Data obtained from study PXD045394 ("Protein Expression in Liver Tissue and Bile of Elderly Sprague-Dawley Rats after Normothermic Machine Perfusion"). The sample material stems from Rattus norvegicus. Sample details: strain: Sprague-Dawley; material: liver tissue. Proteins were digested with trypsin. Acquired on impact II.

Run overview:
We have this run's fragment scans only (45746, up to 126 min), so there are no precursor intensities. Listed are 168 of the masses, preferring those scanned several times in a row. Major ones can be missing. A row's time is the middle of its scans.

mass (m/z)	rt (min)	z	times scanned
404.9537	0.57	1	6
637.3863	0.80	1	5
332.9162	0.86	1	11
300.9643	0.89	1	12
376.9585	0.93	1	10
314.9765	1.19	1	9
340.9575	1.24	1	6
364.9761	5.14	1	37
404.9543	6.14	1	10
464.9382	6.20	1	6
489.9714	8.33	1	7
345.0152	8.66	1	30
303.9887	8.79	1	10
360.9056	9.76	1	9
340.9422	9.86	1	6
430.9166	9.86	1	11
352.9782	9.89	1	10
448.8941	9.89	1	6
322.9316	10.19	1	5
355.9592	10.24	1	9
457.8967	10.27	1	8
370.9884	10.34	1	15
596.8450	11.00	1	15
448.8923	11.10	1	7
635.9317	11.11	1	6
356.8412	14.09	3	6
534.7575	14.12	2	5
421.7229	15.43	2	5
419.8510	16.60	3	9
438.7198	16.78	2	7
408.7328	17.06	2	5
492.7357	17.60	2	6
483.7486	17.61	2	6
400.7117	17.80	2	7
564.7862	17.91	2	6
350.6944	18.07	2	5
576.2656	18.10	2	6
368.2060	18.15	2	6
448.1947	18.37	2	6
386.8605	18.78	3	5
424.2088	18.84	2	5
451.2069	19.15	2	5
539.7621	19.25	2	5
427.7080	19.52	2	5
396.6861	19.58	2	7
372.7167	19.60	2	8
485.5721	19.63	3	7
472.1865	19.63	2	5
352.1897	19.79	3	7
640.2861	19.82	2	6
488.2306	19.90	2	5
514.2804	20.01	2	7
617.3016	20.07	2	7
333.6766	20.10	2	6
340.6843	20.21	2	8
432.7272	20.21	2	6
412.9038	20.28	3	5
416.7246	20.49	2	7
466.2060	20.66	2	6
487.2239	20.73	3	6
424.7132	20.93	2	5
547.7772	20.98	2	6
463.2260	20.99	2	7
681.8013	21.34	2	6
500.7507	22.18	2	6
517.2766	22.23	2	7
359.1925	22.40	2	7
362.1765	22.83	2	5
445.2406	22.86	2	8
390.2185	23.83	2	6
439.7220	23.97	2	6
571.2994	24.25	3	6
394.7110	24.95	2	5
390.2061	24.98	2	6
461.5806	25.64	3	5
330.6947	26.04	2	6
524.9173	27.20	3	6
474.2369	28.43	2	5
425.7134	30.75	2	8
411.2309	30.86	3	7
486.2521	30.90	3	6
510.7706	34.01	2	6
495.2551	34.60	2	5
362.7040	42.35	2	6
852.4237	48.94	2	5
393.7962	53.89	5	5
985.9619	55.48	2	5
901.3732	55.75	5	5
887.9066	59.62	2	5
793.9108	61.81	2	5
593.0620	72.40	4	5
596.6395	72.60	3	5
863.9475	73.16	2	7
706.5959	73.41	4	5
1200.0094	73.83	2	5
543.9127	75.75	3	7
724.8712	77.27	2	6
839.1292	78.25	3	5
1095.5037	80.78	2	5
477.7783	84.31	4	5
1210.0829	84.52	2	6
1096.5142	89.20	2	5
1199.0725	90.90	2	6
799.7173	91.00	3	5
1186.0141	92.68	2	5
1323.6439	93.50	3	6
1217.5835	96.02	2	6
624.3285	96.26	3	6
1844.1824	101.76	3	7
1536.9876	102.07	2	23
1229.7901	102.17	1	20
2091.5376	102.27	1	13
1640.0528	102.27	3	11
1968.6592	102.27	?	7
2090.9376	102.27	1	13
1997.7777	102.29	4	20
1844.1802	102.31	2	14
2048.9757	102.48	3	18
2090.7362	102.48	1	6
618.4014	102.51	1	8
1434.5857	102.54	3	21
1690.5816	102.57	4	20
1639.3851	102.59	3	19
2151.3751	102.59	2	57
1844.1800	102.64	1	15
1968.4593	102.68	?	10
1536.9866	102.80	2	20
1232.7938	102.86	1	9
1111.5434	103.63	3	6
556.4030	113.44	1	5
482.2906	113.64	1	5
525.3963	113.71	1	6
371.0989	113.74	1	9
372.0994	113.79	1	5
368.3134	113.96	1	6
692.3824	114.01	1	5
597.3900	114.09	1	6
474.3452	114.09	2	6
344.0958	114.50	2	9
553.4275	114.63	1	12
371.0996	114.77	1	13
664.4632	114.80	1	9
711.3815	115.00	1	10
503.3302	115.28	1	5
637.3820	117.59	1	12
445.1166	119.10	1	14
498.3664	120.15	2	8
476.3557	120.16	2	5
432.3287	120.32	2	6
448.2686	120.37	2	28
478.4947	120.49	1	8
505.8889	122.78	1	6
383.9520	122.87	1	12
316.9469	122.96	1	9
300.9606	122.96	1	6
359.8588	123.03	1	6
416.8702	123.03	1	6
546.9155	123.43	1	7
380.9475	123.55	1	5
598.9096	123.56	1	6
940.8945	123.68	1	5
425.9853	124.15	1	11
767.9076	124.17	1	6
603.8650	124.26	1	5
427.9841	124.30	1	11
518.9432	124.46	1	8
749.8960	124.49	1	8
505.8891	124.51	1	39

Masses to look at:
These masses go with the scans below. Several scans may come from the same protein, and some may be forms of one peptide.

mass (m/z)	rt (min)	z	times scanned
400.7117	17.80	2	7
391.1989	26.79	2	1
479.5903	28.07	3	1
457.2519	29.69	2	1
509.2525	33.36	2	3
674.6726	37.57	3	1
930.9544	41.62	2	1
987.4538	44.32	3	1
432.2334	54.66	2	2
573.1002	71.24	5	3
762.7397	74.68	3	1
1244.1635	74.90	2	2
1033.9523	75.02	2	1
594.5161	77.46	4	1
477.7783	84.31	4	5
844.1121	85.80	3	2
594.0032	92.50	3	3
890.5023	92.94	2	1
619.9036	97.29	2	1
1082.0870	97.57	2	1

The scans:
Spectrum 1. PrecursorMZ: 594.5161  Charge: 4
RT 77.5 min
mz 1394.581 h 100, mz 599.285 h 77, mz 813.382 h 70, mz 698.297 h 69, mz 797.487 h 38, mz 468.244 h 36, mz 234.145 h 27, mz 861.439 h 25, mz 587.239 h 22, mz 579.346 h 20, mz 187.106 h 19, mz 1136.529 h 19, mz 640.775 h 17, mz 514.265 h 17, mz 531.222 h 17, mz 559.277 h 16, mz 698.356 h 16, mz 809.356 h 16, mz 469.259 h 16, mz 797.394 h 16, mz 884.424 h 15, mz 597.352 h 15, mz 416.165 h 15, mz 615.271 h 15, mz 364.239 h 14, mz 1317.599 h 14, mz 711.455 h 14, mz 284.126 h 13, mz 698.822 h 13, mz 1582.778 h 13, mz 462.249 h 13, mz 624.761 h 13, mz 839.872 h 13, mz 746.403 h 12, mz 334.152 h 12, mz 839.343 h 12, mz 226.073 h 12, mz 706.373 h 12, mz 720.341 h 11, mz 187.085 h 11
Best hit: FWAHEHWGLDDPADVMSFSK
Chance of being right: 0.90
From: 4-aminobutyrate aminotransferase, mitochondrial (Abat, P50554)
Ion assignments:
y2 234.145
y4 468.244
y5 599.285
y6 698.356
y7 813.382
y8 884.424
b2 334.152
b11 1394.581
b14++ 839.343
int. DPA 284.126

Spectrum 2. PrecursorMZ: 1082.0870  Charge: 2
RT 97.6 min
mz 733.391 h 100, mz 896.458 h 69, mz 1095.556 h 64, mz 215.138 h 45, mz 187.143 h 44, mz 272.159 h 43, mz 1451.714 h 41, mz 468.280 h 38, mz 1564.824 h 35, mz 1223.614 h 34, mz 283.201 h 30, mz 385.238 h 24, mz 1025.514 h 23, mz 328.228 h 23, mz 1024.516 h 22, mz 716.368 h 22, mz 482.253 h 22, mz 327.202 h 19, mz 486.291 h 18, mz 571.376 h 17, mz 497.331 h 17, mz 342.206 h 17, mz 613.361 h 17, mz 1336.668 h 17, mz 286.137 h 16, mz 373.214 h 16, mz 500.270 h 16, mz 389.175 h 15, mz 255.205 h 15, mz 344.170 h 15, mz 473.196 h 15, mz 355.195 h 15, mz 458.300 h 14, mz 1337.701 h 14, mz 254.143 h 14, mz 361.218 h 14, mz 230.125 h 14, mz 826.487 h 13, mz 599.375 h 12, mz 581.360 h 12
Best hit: TLLTGLLDLQAQYPQFVSR
Chance of being right: 0.99
From: 4-aminobutyrate aminotransferase, mitochondrial (Abat, P50554)
Ion assignments:
y3 361.218
y6 733.391
y7 896.458
y8 1024.516
y9 1095.556
y10 1223.614
y12 1451.714
y13 1564.824
b2 215.138
b5 486.291
b6 599.375
y6-NH3 716.368
b5-H2O 468.280
b6-H2O 581.360
a2 187.143
a6 571.376
int. LTG 272.159
y8 isotope 1025.514

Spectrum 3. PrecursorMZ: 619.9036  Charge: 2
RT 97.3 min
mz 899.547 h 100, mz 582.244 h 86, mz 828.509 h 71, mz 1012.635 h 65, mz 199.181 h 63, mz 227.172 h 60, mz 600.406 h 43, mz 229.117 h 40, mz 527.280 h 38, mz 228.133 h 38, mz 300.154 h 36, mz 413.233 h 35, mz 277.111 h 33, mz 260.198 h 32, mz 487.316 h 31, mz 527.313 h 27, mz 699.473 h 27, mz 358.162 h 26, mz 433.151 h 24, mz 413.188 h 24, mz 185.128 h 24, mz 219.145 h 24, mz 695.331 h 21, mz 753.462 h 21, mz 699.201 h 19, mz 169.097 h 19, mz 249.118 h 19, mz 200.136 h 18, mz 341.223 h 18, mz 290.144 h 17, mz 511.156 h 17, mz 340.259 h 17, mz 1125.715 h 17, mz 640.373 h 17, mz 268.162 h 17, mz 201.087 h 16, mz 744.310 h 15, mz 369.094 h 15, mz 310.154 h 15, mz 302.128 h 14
Best hit: LLLAEVINIIK
Chance of being right: 0.99
From: 4-aminobutyrate aminotransferase, mitochondrial (Abat, P50554)
Ion assignments:
y2 260.198
y4 487.316
y5 600.406
y6 699.473
y7 828.509
y8 899.547
y9 1012.635
y10 1125.715
b2 227.172
b3 340.259
a2 199.181
int. LA 185.128
int. IN-CO 200.136
int. AE 201.087
int. IN 228.133
int. EV 229.117
int. AEV 300.154
int. LAEV 413.233

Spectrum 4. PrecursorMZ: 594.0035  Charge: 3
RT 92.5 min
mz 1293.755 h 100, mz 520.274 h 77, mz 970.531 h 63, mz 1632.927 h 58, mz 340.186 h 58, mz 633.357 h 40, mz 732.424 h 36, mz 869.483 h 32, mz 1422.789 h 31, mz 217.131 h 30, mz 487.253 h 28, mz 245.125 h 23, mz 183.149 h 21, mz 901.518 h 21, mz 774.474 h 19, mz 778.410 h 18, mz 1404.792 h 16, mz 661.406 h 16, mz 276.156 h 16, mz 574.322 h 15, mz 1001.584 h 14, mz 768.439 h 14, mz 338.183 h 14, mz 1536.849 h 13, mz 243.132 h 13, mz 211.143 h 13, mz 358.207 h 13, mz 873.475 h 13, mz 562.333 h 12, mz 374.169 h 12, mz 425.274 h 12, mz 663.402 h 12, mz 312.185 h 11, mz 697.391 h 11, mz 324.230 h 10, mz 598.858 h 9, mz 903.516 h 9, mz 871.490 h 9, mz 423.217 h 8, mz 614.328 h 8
Best hit: FPLEPLITHVLPFEK
Chance of being right: 0.99
From: Alcohol dehydrogenase 1 (Adh1, P06757)
Ion assignments:
y2 276.156
y3 423.217
y4 520.274
y5 633.357
y6 732.424
y7 869.483
y8 970.531
y10++ 598.858
y11 1293.755
y12 1422.789
y13++ 768.439
y14 1632.927
b2 245.125
b3 358.207
b4 487.253
b6 697.391
b10++ 574.322
y12-H2O 1404.792
a2 217.131
int. PL-CO 183.149
int. PL 211.143
int. LE 243.132
int. PLE 340.186
int. PFE 374.169
int. PLIT 425.274
int. PLITH 562.333
int. PLEPLI 663.402

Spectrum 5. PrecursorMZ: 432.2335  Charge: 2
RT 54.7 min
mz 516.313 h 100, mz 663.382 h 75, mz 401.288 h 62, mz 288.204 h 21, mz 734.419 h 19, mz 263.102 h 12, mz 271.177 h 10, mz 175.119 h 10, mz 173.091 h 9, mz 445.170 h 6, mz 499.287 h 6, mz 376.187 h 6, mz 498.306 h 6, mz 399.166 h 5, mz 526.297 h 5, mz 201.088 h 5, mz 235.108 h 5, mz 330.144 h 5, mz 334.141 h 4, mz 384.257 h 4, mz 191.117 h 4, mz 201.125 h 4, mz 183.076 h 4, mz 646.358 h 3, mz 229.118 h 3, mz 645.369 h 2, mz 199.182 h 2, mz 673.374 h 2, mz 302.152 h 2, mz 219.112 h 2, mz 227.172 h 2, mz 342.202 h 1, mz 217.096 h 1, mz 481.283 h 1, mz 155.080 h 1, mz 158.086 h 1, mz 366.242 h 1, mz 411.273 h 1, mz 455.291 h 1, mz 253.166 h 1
Best hit: EAFDLLR
Chance of being right: 0.99
From: Alcohol dehydrogenase 1 (Adh1, P06757)
Ion assignments:
y1 175.119
y2 288.204
y3 401.288
y4 516.313
y5 663.382
y6 734.419
b2 201.088
y2-NH3 271.177
y3-NH3 384.257
y4-H2O 498.306
y4-NH3 499.287
y5-H2O 645.369
y5-NH3 646.358
b2-H2O 183.076
b3-H2O 330.144
b4-H2O 445.170
a2 173.091
int. AF-CO 191.117
int. DL-CO 201.125
int. AF 219.112
int. DL 229.118
int. FD-CO 235.108
int. FD 263.102
int. AFD 334.141
int. DLL 342.202
int. FDL 376.187

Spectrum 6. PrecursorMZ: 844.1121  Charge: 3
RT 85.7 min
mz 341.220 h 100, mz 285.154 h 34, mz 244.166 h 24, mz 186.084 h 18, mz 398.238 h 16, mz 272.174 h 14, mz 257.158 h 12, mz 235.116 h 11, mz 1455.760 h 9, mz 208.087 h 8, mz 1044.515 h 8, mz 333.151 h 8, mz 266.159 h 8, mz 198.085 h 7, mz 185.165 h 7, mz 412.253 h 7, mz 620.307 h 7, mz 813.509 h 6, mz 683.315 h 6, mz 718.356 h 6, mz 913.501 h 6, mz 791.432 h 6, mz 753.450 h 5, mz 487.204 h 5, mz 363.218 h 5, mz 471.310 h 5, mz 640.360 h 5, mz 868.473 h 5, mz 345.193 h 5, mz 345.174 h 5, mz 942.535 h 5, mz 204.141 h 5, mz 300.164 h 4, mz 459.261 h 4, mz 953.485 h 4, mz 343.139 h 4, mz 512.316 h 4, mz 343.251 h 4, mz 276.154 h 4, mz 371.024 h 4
Best hit: (+43.01)-AAVLWEPHKPFTIEDIEVAPPK
Chance of being right: 0.40
From: Alcohol dehydrogenase 1 (Adh1, P06757), if the peptide is right
Ion assignments:
y2 244.166
y3 341.220
y4 412.253
y6 640.360
y7 753.450
y8 868.473
y13 1455.760
b2 186.084
b3 285.154
b4 398.238
a3 257.158
int. PH 235.116
int. HK 266.159
int. PFTI 459.261
int. EDIE 487.204

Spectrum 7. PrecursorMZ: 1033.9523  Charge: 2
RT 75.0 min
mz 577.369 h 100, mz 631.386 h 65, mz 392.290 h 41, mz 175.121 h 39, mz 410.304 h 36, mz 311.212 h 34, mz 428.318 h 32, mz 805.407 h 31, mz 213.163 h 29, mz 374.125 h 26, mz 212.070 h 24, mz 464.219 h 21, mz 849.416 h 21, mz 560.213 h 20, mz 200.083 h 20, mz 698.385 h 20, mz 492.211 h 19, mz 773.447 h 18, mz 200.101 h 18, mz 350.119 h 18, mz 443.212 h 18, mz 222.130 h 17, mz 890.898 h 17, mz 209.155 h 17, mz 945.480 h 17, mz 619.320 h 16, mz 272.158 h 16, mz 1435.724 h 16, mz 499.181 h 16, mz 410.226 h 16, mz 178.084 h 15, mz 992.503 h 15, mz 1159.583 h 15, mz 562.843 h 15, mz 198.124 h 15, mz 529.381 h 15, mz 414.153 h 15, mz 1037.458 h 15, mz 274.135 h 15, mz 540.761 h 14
Best hit: QSDQTNWESWVLEDSSR
Chance of being right: 0.60
Lower-ranked matches: SSGSPYGGGYGSGGGSGGYGSRR, probability 0.15
From: Nucleoporin 214 (Nup214, D4ACK1), if the peptide is right
Ion assignments (first sequence):
y1 175.121
y4 464.219
y7 805.407

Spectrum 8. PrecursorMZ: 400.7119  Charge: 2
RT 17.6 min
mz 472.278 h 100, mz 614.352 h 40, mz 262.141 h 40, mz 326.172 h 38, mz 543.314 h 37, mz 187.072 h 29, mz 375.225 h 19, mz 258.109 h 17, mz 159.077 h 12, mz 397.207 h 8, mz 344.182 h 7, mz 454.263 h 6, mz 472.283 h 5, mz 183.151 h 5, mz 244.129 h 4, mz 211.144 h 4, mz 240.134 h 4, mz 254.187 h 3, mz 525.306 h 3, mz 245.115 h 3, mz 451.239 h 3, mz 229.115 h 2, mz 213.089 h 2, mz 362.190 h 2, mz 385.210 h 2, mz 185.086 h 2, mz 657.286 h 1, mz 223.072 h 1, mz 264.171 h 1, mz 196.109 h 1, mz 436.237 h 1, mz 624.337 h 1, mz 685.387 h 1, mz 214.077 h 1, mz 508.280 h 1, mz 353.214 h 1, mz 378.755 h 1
Best hit: DAAAPLDK
Chance of being right: 0.99
From: Alcohol dehydrogenase 1 (Adh1, P06757)
Ion assignments:
y2 262.141
y3 375.225
y4 472.278
y5 543.314
y6 614.352
y7 685.387
b2 187.072
b3 258.109
y2-H2O 244.129
y2-NH3 245.115
y4-H2O 454.263
y5-H2O 525.306
a2 159.077
int. PL-CO 183.151
int. PL 211.144
int. AAP 240.134
int. PLD 326.172
int. APLD 397.207

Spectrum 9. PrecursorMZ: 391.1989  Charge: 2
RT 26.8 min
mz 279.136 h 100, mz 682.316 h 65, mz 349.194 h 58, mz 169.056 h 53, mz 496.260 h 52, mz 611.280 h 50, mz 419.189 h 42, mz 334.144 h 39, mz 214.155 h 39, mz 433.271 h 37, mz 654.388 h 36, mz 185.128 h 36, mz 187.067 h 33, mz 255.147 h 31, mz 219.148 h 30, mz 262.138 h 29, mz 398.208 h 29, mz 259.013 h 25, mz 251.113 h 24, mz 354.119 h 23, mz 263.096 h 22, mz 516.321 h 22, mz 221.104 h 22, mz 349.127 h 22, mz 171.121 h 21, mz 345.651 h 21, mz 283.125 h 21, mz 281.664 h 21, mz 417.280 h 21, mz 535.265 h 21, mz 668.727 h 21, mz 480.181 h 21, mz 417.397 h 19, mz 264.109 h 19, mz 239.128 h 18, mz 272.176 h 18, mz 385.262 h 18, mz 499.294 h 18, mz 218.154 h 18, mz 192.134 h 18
Best hit: VADFMAK
Chance of being right: 0.99
From: Alcohol dehydrogenase 1 (Adh1, P06757)
Ion assignments:
y2 218.154
y3 349.194
y4 496.260
y5 611.280
y6 682.316

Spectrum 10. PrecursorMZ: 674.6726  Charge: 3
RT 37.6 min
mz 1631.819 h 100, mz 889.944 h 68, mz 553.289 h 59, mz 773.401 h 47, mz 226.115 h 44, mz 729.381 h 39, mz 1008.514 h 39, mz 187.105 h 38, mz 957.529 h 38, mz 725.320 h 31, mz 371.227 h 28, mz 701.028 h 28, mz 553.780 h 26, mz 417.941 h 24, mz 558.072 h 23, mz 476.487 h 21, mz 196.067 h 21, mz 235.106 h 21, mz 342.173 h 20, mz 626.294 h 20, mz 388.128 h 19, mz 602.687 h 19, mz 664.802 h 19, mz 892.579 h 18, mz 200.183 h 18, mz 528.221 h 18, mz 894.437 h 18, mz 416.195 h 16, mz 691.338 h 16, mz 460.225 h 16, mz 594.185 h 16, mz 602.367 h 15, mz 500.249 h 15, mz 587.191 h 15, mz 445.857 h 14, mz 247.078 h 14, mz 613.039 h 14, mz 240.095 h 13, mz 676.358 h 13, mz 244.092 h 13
Best hit: GSVFSSPSASGTPNKETAGLK
Chance of being right: 0.60
From: Non-muscle caldesmon (Cald1, Q62736), if the peptide is right
Ion assignments:
y9 957.529
y15++ 729.381
y17 1631.819
y18++ 889.944
y4-NH3 371.227
b3-H2O 226.115
b5-H2O 460.225

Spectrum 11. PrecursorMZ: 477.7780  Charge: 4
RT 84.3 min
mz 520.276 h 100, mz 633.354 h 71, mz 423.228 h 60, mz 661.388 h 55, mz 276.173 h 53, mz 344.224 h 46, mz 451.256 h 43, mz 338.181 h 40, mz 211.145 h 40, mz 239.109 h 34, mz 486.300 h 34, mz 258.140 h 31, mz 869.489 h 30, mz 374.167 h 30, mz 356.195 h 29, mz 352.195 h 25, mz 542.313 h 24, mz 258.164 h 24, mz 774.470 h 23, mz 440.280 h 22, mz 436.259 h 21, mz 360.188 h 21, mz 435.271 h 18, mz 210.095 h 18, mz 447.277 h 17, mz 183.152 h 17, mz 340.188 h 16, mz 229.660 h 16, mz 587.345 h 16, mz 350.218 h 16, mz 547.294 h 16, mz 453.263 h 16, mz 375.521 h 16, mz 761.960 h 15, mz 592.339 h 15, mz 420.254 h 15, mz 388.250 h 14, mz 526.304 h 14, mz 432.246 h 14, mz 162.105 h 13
Relative to scan 4, this peptide measures about 128.09 Da heavier. Recurring here: that scan's y3, y4, y5 and y7. Moved by the same mass: that scan's b3 to 486.300 (b4 here).
Best hit: KFPLEPLITHVLPFEK
Chance of being right: 0.90
From: Alcohol dehydrogenase 1 (Adh1, P06757)
Ion assignments:
y3 423.228
y4 520.276
y5 633.354
y7 869.489
y9++ 542.313
b2 276.173
b4 486.300
y2-H2O 258.140
b2-H2O 258.164
b3-NH3 356.195
int. PL 211.145
int. THV 338.181
int. PLE 340.188
int. HVL 350.218
int. ITH 352.195

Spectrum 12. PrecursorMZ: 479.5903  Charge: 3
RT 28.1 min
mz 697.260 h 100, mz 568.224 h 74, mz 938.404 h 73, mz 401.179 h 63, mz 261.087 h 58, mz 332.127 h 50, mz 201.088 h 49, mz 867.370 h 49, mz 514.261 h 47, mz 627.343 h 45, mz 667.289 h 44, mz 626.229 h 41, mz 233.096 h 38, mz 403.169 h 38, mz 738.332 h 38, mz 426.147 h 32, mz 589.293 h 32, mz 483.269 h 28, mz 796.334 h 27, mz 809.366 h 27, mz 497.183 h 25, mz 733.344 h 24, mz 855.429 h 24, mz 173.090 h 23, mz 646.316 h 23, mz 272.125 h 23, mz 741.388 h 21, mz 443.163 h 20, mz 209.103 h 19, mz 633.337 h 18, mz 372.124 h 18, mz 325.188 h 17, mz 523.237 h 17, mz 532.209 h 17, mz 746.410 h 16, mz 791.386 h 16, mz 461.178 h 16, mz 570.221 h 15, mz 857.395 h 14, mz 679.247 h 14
Best hit: REDLLNNVAHAGK
Chance of being right: 0.99
From: 4-aminobutyrate aminotransferase, mitochondrial (Abat, P50554)
Ion assignments:
y5 483.269
b3 401.179
b4 514.261
b5 627.343
b6 741.388
b7 855.429

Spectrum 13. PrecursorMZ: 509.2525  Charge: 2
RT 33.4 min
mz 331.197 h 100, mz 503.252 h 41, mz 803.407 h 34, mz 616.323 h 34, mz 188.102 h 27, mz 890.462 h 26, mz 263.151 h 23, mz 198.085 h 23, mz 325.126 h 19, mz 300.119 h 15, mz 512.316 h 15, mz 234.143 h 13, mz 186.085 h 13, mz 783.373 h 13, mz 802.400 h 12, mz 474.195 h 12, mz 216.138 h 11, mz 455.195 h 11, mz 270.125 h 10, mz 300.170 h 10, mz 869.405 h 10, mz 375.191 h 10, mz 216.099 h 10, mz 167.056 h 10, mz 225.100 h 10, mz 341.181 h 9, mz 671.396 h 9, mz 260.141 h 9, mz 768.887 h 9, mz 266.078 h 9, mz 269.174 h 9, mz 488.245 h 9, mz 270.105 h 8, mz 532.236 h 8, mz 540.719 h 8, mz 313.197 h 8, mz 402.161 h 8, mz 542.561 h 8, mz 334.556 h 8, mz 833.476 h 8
Best hit: NTWLGDPSK
Chance of being right: 0.99
From: 4-aminobutyrate aminotransferase, mitochondrial (Abat, P50554)
Ion assignments:
y2 234.143
y3 331.197
y5 503.252
y6 616.323
y7 802.400
b2 216.099
y2-H2O 216.138
b2-H2O 198.085
a2 188.102
int. GDP 270.105
int. DPS 300.119
int. WL 300.170

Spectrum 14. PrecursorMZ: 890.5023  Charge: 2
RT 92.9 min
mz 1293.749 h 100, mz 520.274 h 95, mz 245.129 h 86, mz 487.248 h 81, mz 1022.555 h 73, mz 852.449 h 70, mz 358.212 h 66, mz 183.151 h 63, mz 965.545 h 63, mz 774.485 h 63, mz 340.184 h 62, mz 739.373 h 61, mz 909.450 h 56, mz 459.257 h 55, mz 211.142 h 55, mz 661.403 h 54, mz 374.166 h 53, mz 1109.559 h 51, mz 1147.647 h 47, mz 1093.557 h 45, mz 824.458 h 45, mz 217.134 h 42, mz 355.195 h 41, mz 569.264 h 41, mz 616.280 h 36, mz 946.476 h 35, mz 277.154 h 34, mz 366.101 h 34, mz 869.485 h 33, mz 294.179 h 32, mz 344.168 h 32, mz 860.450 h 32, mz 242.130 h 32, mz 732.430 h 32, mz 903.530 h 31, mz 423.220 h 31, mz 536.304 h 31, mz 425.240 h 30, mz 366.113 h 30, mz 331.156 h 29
The same neutral mass as scan 4, in a different charge state and at about the same time. The peaks in common include that scan's b2, b3, b4, y3, y4, y6, y7 and y11.
Best hit: FPLEPLITHVLPFEK
Chance of being right: 0.98
From: Alcohol dehydrogenase 1 (Adh1, P06757)
Ion assignments:
y3 423.220
y4 520.274
y6 732.430
y7 869.485
y11 1293.749
b2 245.129
b3 358.212
b4 487.248
b10 1147.647
y7-NH3 852.449
a2 217.134
a4 459.257
int. PLE 340.184
int. PLITHV 661.403

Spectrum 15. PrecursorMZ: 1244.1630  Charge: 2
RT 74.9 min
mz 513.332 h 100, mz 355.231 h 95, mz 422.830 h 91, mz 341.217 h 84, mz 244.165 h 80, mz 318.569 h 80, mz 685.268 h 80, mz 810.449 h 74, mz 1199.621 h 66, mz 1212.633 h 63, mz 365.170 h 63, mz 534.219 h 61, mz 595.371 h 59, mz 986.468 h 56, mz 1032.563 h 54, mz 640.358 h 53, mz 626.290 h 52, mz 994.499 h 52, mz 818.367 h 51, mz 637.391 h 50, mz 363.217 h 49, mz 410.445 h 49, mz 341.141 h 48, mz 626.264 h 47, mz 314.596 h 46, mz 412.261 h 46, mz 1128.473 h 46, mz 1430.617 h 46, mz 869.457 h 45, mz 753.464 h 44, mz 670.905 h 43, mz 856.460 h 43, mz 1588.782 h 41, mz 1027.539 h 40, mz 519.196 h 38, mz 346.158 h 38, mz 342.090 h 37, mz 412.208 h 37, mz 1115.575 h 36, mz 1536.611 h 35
Best hit: AAVLWEPHKPFTIEDIEVAPPK
Chance of being right: 0.90
From: Alcohol dehydrogenase 1 (Adh1, P06757)
Ion assignments:
y2 244.165
y3 341.217
y4 412.261
y6 640.358
y7 753.464
b4 355.231
b9 1032.563
y21-H2O++ 1199.621

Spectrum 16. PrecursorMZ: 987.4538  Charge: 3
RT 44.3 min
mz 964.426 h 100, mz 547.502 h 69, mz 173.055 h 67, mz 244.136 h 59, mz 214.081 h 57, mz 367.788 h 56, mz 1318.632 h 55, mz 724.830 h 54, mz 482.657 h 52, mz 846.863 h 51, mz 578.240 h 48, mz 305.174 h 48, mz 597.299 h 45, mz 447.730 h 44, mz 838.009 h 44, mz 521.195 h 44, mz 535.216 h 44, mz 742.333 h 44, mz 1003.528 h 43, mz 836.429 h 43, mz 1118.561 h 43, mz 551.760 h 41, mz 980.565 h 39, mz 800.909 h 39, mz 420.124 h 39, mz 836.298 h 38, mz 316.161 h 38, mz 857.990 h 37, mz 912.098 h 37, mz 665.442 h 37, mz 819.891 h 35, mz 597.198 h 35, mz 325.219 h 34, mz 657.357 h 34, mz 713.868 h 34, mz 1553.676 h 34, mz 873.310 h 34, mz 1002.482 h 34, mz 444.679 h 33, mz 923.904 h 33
Best hit: LEQQLHSAATGPSSGSSINMSGVDSGEGTR
Chance of being right: 0.60
From: Golgin subfamily A member 5 (Golga5, Q3ZU82), if the peptide is right
Ion assignments:
y10 964.426
y16 1553.676
b7 836.429
b17++ 819.891
y3-NH3 316.161
b11-H2O 1118.561

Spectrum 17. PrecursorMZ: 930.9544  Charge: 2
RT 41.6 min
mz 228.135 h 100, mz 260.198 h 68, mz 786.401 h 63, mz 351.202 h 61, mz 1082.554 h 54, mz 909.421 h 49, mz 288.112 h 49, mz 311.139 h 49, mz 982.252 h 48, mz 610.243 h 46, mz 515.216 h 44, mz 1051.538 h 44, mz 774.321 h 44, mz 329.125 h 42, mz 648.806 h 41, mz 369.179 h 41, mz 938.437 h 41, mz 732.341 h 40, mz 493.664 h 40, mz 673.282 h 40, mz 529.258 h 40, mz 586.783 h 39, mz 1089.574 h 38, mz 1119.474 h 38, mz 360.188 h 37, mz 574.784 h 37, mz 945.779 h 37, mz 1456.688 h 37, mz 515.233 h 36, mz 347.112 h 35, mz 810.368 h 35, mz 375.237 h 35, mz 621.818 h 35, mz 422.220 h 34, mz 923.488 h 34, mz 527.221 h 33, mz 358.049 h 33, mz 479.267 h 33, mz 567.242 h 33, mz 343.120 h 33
Best hit: EASVQSAHQGGTSVFDLK
Chance of being right: 0.60
From: Solute carrier family 22 member 18 (Slc67a1, Q6AY78), if the peptide is right
Ion assignments:
y2 260.198
y9 923.488
y10 1051.538
b8 810.368
b9 938.437
y12-NH3++ 621.818
b4-H2O 369.179

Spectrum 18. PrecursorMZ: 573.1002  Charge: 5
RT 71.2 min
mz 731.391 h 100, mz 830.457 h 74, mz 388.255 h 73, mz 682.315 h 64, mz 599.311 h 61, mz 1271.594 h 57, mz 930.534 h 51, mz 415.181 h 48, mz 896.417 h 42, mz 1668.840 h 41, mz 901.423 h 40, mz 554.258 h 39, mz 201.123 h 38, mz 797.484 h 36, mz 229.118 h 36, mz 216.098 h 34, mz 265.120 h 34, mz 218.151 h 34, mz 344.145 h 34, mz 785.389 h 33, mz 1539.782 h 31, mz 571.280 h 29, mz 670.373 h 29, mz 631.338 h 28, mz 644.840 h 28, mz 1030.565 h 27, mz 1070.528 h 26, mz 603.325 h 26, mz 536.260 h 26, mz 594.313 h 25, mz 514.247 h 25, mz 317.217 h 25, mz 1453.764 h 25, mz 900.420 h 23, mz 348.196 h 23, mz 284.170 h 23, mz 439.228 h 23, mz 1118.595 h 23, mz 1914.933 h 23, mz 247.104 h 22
Best hit: GKPIHHFISTSTFSQYTVVDDIAVAK
Chance of being right: 0.90
From: Alcohol dehydrogenase 1 (Adh1, P06757)
Ion assignments:
y2 218.151
y3 317.217
y4 388.255
y7 731.391
y8 830.457
y10 1030.565
b6 670.373
b8 930.534
b10 1118.595
b11++ 603.325
b13 1453.764
b15 1668.840
y2-NH3 201.123
b11-H2O++ 594.313
b12-H2O++ 644.840
b17-H2O 1914.933
int. SQ 216.098
int. DI 229.118
int. YT 265.120
int. DDI 344.145
int. DDIA 415.181

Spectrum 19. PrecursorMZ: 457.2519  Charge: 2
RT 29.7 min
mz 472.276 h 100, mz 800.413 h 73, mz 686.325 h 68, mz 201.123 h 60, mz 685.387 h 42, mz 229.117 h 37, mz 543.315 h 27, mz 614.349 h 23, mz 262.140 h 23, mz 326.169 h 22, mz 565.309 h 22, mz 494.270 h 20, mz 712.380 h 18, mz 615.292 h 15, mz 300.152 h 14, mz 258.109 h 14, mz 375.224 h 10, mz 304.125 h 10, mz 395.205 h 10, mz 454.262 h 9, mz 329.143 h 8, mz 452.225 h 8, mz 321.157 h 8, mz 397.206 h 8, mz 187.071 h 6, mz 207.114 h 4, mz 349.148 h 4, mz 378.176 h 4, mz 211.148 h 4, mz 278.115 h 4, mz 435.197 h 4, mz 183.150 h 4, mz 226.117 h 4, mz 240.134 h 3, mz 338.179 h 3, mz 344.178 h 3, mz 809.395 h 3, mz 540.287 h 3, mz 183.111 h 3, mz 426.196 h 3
Compared with scan 8, the neutral mass is about 113.08 Da heavier. Shared peaks include that scan's y2, y3, y4, y5, y6 and y7. Shifted by that mass: that scan's b2 to 300.152 (b3 here).
Best hit: IDAAAPLDK
Chance of being right: 0.99
From: Alcohol dehydrogenase 1 (Adh1, P06757)
Ion assignments:
y2 262.140
y3 375.224
y4 472.276
y5 543.315
y6 614.349
y7 685.387
y8 800.413
b2 229.117
b3 300.152
y4-H2O 454.262
a2 201.123
int. DA 187.071
int. AAP 240.134
int. DAA 258.109
int. PLD 326.169
int. DAAA 329.143
int. APLD 397.206

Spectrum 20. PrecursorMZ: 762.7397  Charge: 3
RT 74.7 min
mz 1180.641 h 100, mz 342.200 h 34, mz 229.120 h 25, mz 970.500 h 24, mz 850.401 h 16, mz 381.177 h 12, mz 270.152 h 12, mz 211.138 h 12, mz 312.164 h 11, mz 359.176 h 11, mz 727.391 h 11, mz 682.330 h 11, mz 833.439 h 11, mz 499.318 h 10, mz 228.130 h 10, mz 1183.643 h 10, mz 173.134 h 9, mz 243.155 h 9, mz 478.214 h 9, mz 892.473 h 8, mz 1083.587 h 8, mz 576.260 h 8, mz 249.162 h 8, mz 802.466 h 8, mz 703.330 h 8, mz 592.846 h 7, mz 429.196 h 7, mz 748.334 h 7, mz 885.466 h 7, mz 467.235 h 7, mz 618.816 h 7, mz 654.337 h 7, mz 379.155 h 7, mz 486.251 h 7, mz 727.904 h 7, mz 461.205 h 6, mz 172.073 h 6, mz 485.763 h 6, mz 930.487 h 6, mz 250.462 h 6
Best hit: LDLYSQISSVPIGYNHPALAK
Chance of being right: 0.90
From: 4-aminobutyrate aminotransferase, mitochondrial (Abat, P50554)
Ion assignments:
y5 499.318
y9 970.500
y9++ 485.763
y10 1083.587
y11 1180.641
y14++ 727.391
b2 229.120
b3 342.200
b7 833.439
b6-NH3 703.330
int. PIGYNH 682.330

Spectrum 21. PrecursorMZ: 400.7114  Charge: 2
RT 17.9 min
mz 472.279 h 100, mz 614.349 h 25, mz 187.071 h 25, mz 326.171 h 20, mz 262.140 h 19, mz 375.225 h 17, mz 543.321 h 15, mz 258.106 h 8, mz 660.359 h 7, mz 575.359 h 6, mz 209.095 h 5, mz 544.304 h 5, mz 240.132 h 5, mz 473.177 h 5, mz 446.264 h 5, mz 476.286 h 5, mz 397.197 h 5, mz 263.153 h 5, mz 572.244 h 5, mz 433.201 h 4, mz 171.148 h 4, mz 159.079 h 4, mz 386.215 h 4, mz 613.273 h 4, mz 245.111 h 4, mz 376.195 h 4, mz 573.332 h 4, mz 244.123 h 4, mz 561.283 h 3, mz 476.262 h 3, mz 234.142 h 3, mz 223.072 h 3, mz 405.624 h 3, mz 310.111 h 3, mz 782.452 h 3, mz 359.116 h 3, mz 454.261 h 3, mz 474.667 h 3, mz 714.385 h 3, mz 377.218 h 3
Same precursor as scan 8 and at about the same time. Shared peaks include scan 8's b2, b3, y2, y3, y4, y5 and y6.
Best hit: DAAAPLDK
Chance of being right: 0.99
From: Alcohol dehydrogenase 1 (Adh1, P06757)
Ion assignments:
y2 262.140
y3 375.225
y4 472.279
y5 543.321
y6 614.349
b2 187.071
b3 258.106
y2-NH3 245.111
y4-H2O 454.261
y5-H2O++ 263.153
a2 159.079
int. PLD 326.171

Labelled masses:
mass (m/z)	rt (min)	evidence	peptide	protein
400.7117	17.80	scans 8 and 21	DAAAPLDK	Adh1
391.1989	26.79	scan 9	VADFMAK	Adh1
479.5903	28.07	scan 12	REDLLNNVAHAGK	Abat
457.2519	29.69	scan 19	IDAAAPLDK	Adh1
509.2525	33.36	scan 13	NTWLGDPSK	Abat
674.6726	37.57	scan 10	GSVFSSPSASGTPNKETAGLK (uncertain)	Cald1, if the peptide is right
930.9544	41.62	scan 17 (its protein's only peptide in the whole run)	EASVQSAHQGGTSVFDLK (uncertain)	Slc67a1, if the peptide is right (rests on one peptide)
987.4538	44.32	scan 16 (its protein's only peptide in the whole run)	LEQQLHSAATGPSSGSSINMSGVDSGEGTR (uncertain)	Golga5, if the peptide is right (rests on one peptide)
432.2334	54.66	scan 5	EAFDLLR	Adh1
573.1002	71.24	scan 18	GKPIHHFISTSTFSQYTVVDDIAVAK	Adh1
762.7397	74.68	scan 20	LDLYSQISSVPIGYNHPALAK	Abat
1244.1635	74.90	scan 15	AAVLWEPHKPFTIEDIEVAPPK	Adh1
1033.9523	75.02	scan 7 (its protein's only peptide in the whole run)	QSDQTNWESWVLEDSSR (uncertain)	Nup214, if the peptide is right (rests on one peptide)
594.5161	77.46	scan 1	FWAHEHWGLDDPADVMSFSK	Abat
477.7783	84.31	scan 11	KFPLEPLITHVLPFEK	Adh1
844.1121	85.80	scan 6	(+43.01)-AAVLWEPHKPFTIEDIEVAPPK (only a guess)	Adh1, if the peptide is right
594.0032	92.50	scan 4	FPLEPLITHVLPFEK	Adh1
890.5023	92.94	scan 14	FPLEPLITHVLPFEK	Adh1
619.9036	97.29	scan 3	LLLAEVINIIK	Abat
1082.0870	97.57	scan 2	TLLTGLLDLQAQYPQFVSR	Abat

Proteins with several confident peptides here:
- Scans 1, 2, 3, 12, 13 and 20: 6 peptides of 4-aminobutyrate aminotransferase, mitochondrial (Abat, P50554). These scans cover residues 94-114, 338-357, 380-388 and 390-432 of its 500 residues.
- Scans 4, 5, 8, 9, 11, 14, 15, 18, 19 and 21: 8 peptides of Alcohol dehydrogenase 1 (Adh1, P06757). These scans cover residues 12-33, 136-170, 334-356 and 359-365 of its 376 residues. Scan 6 may belong here too.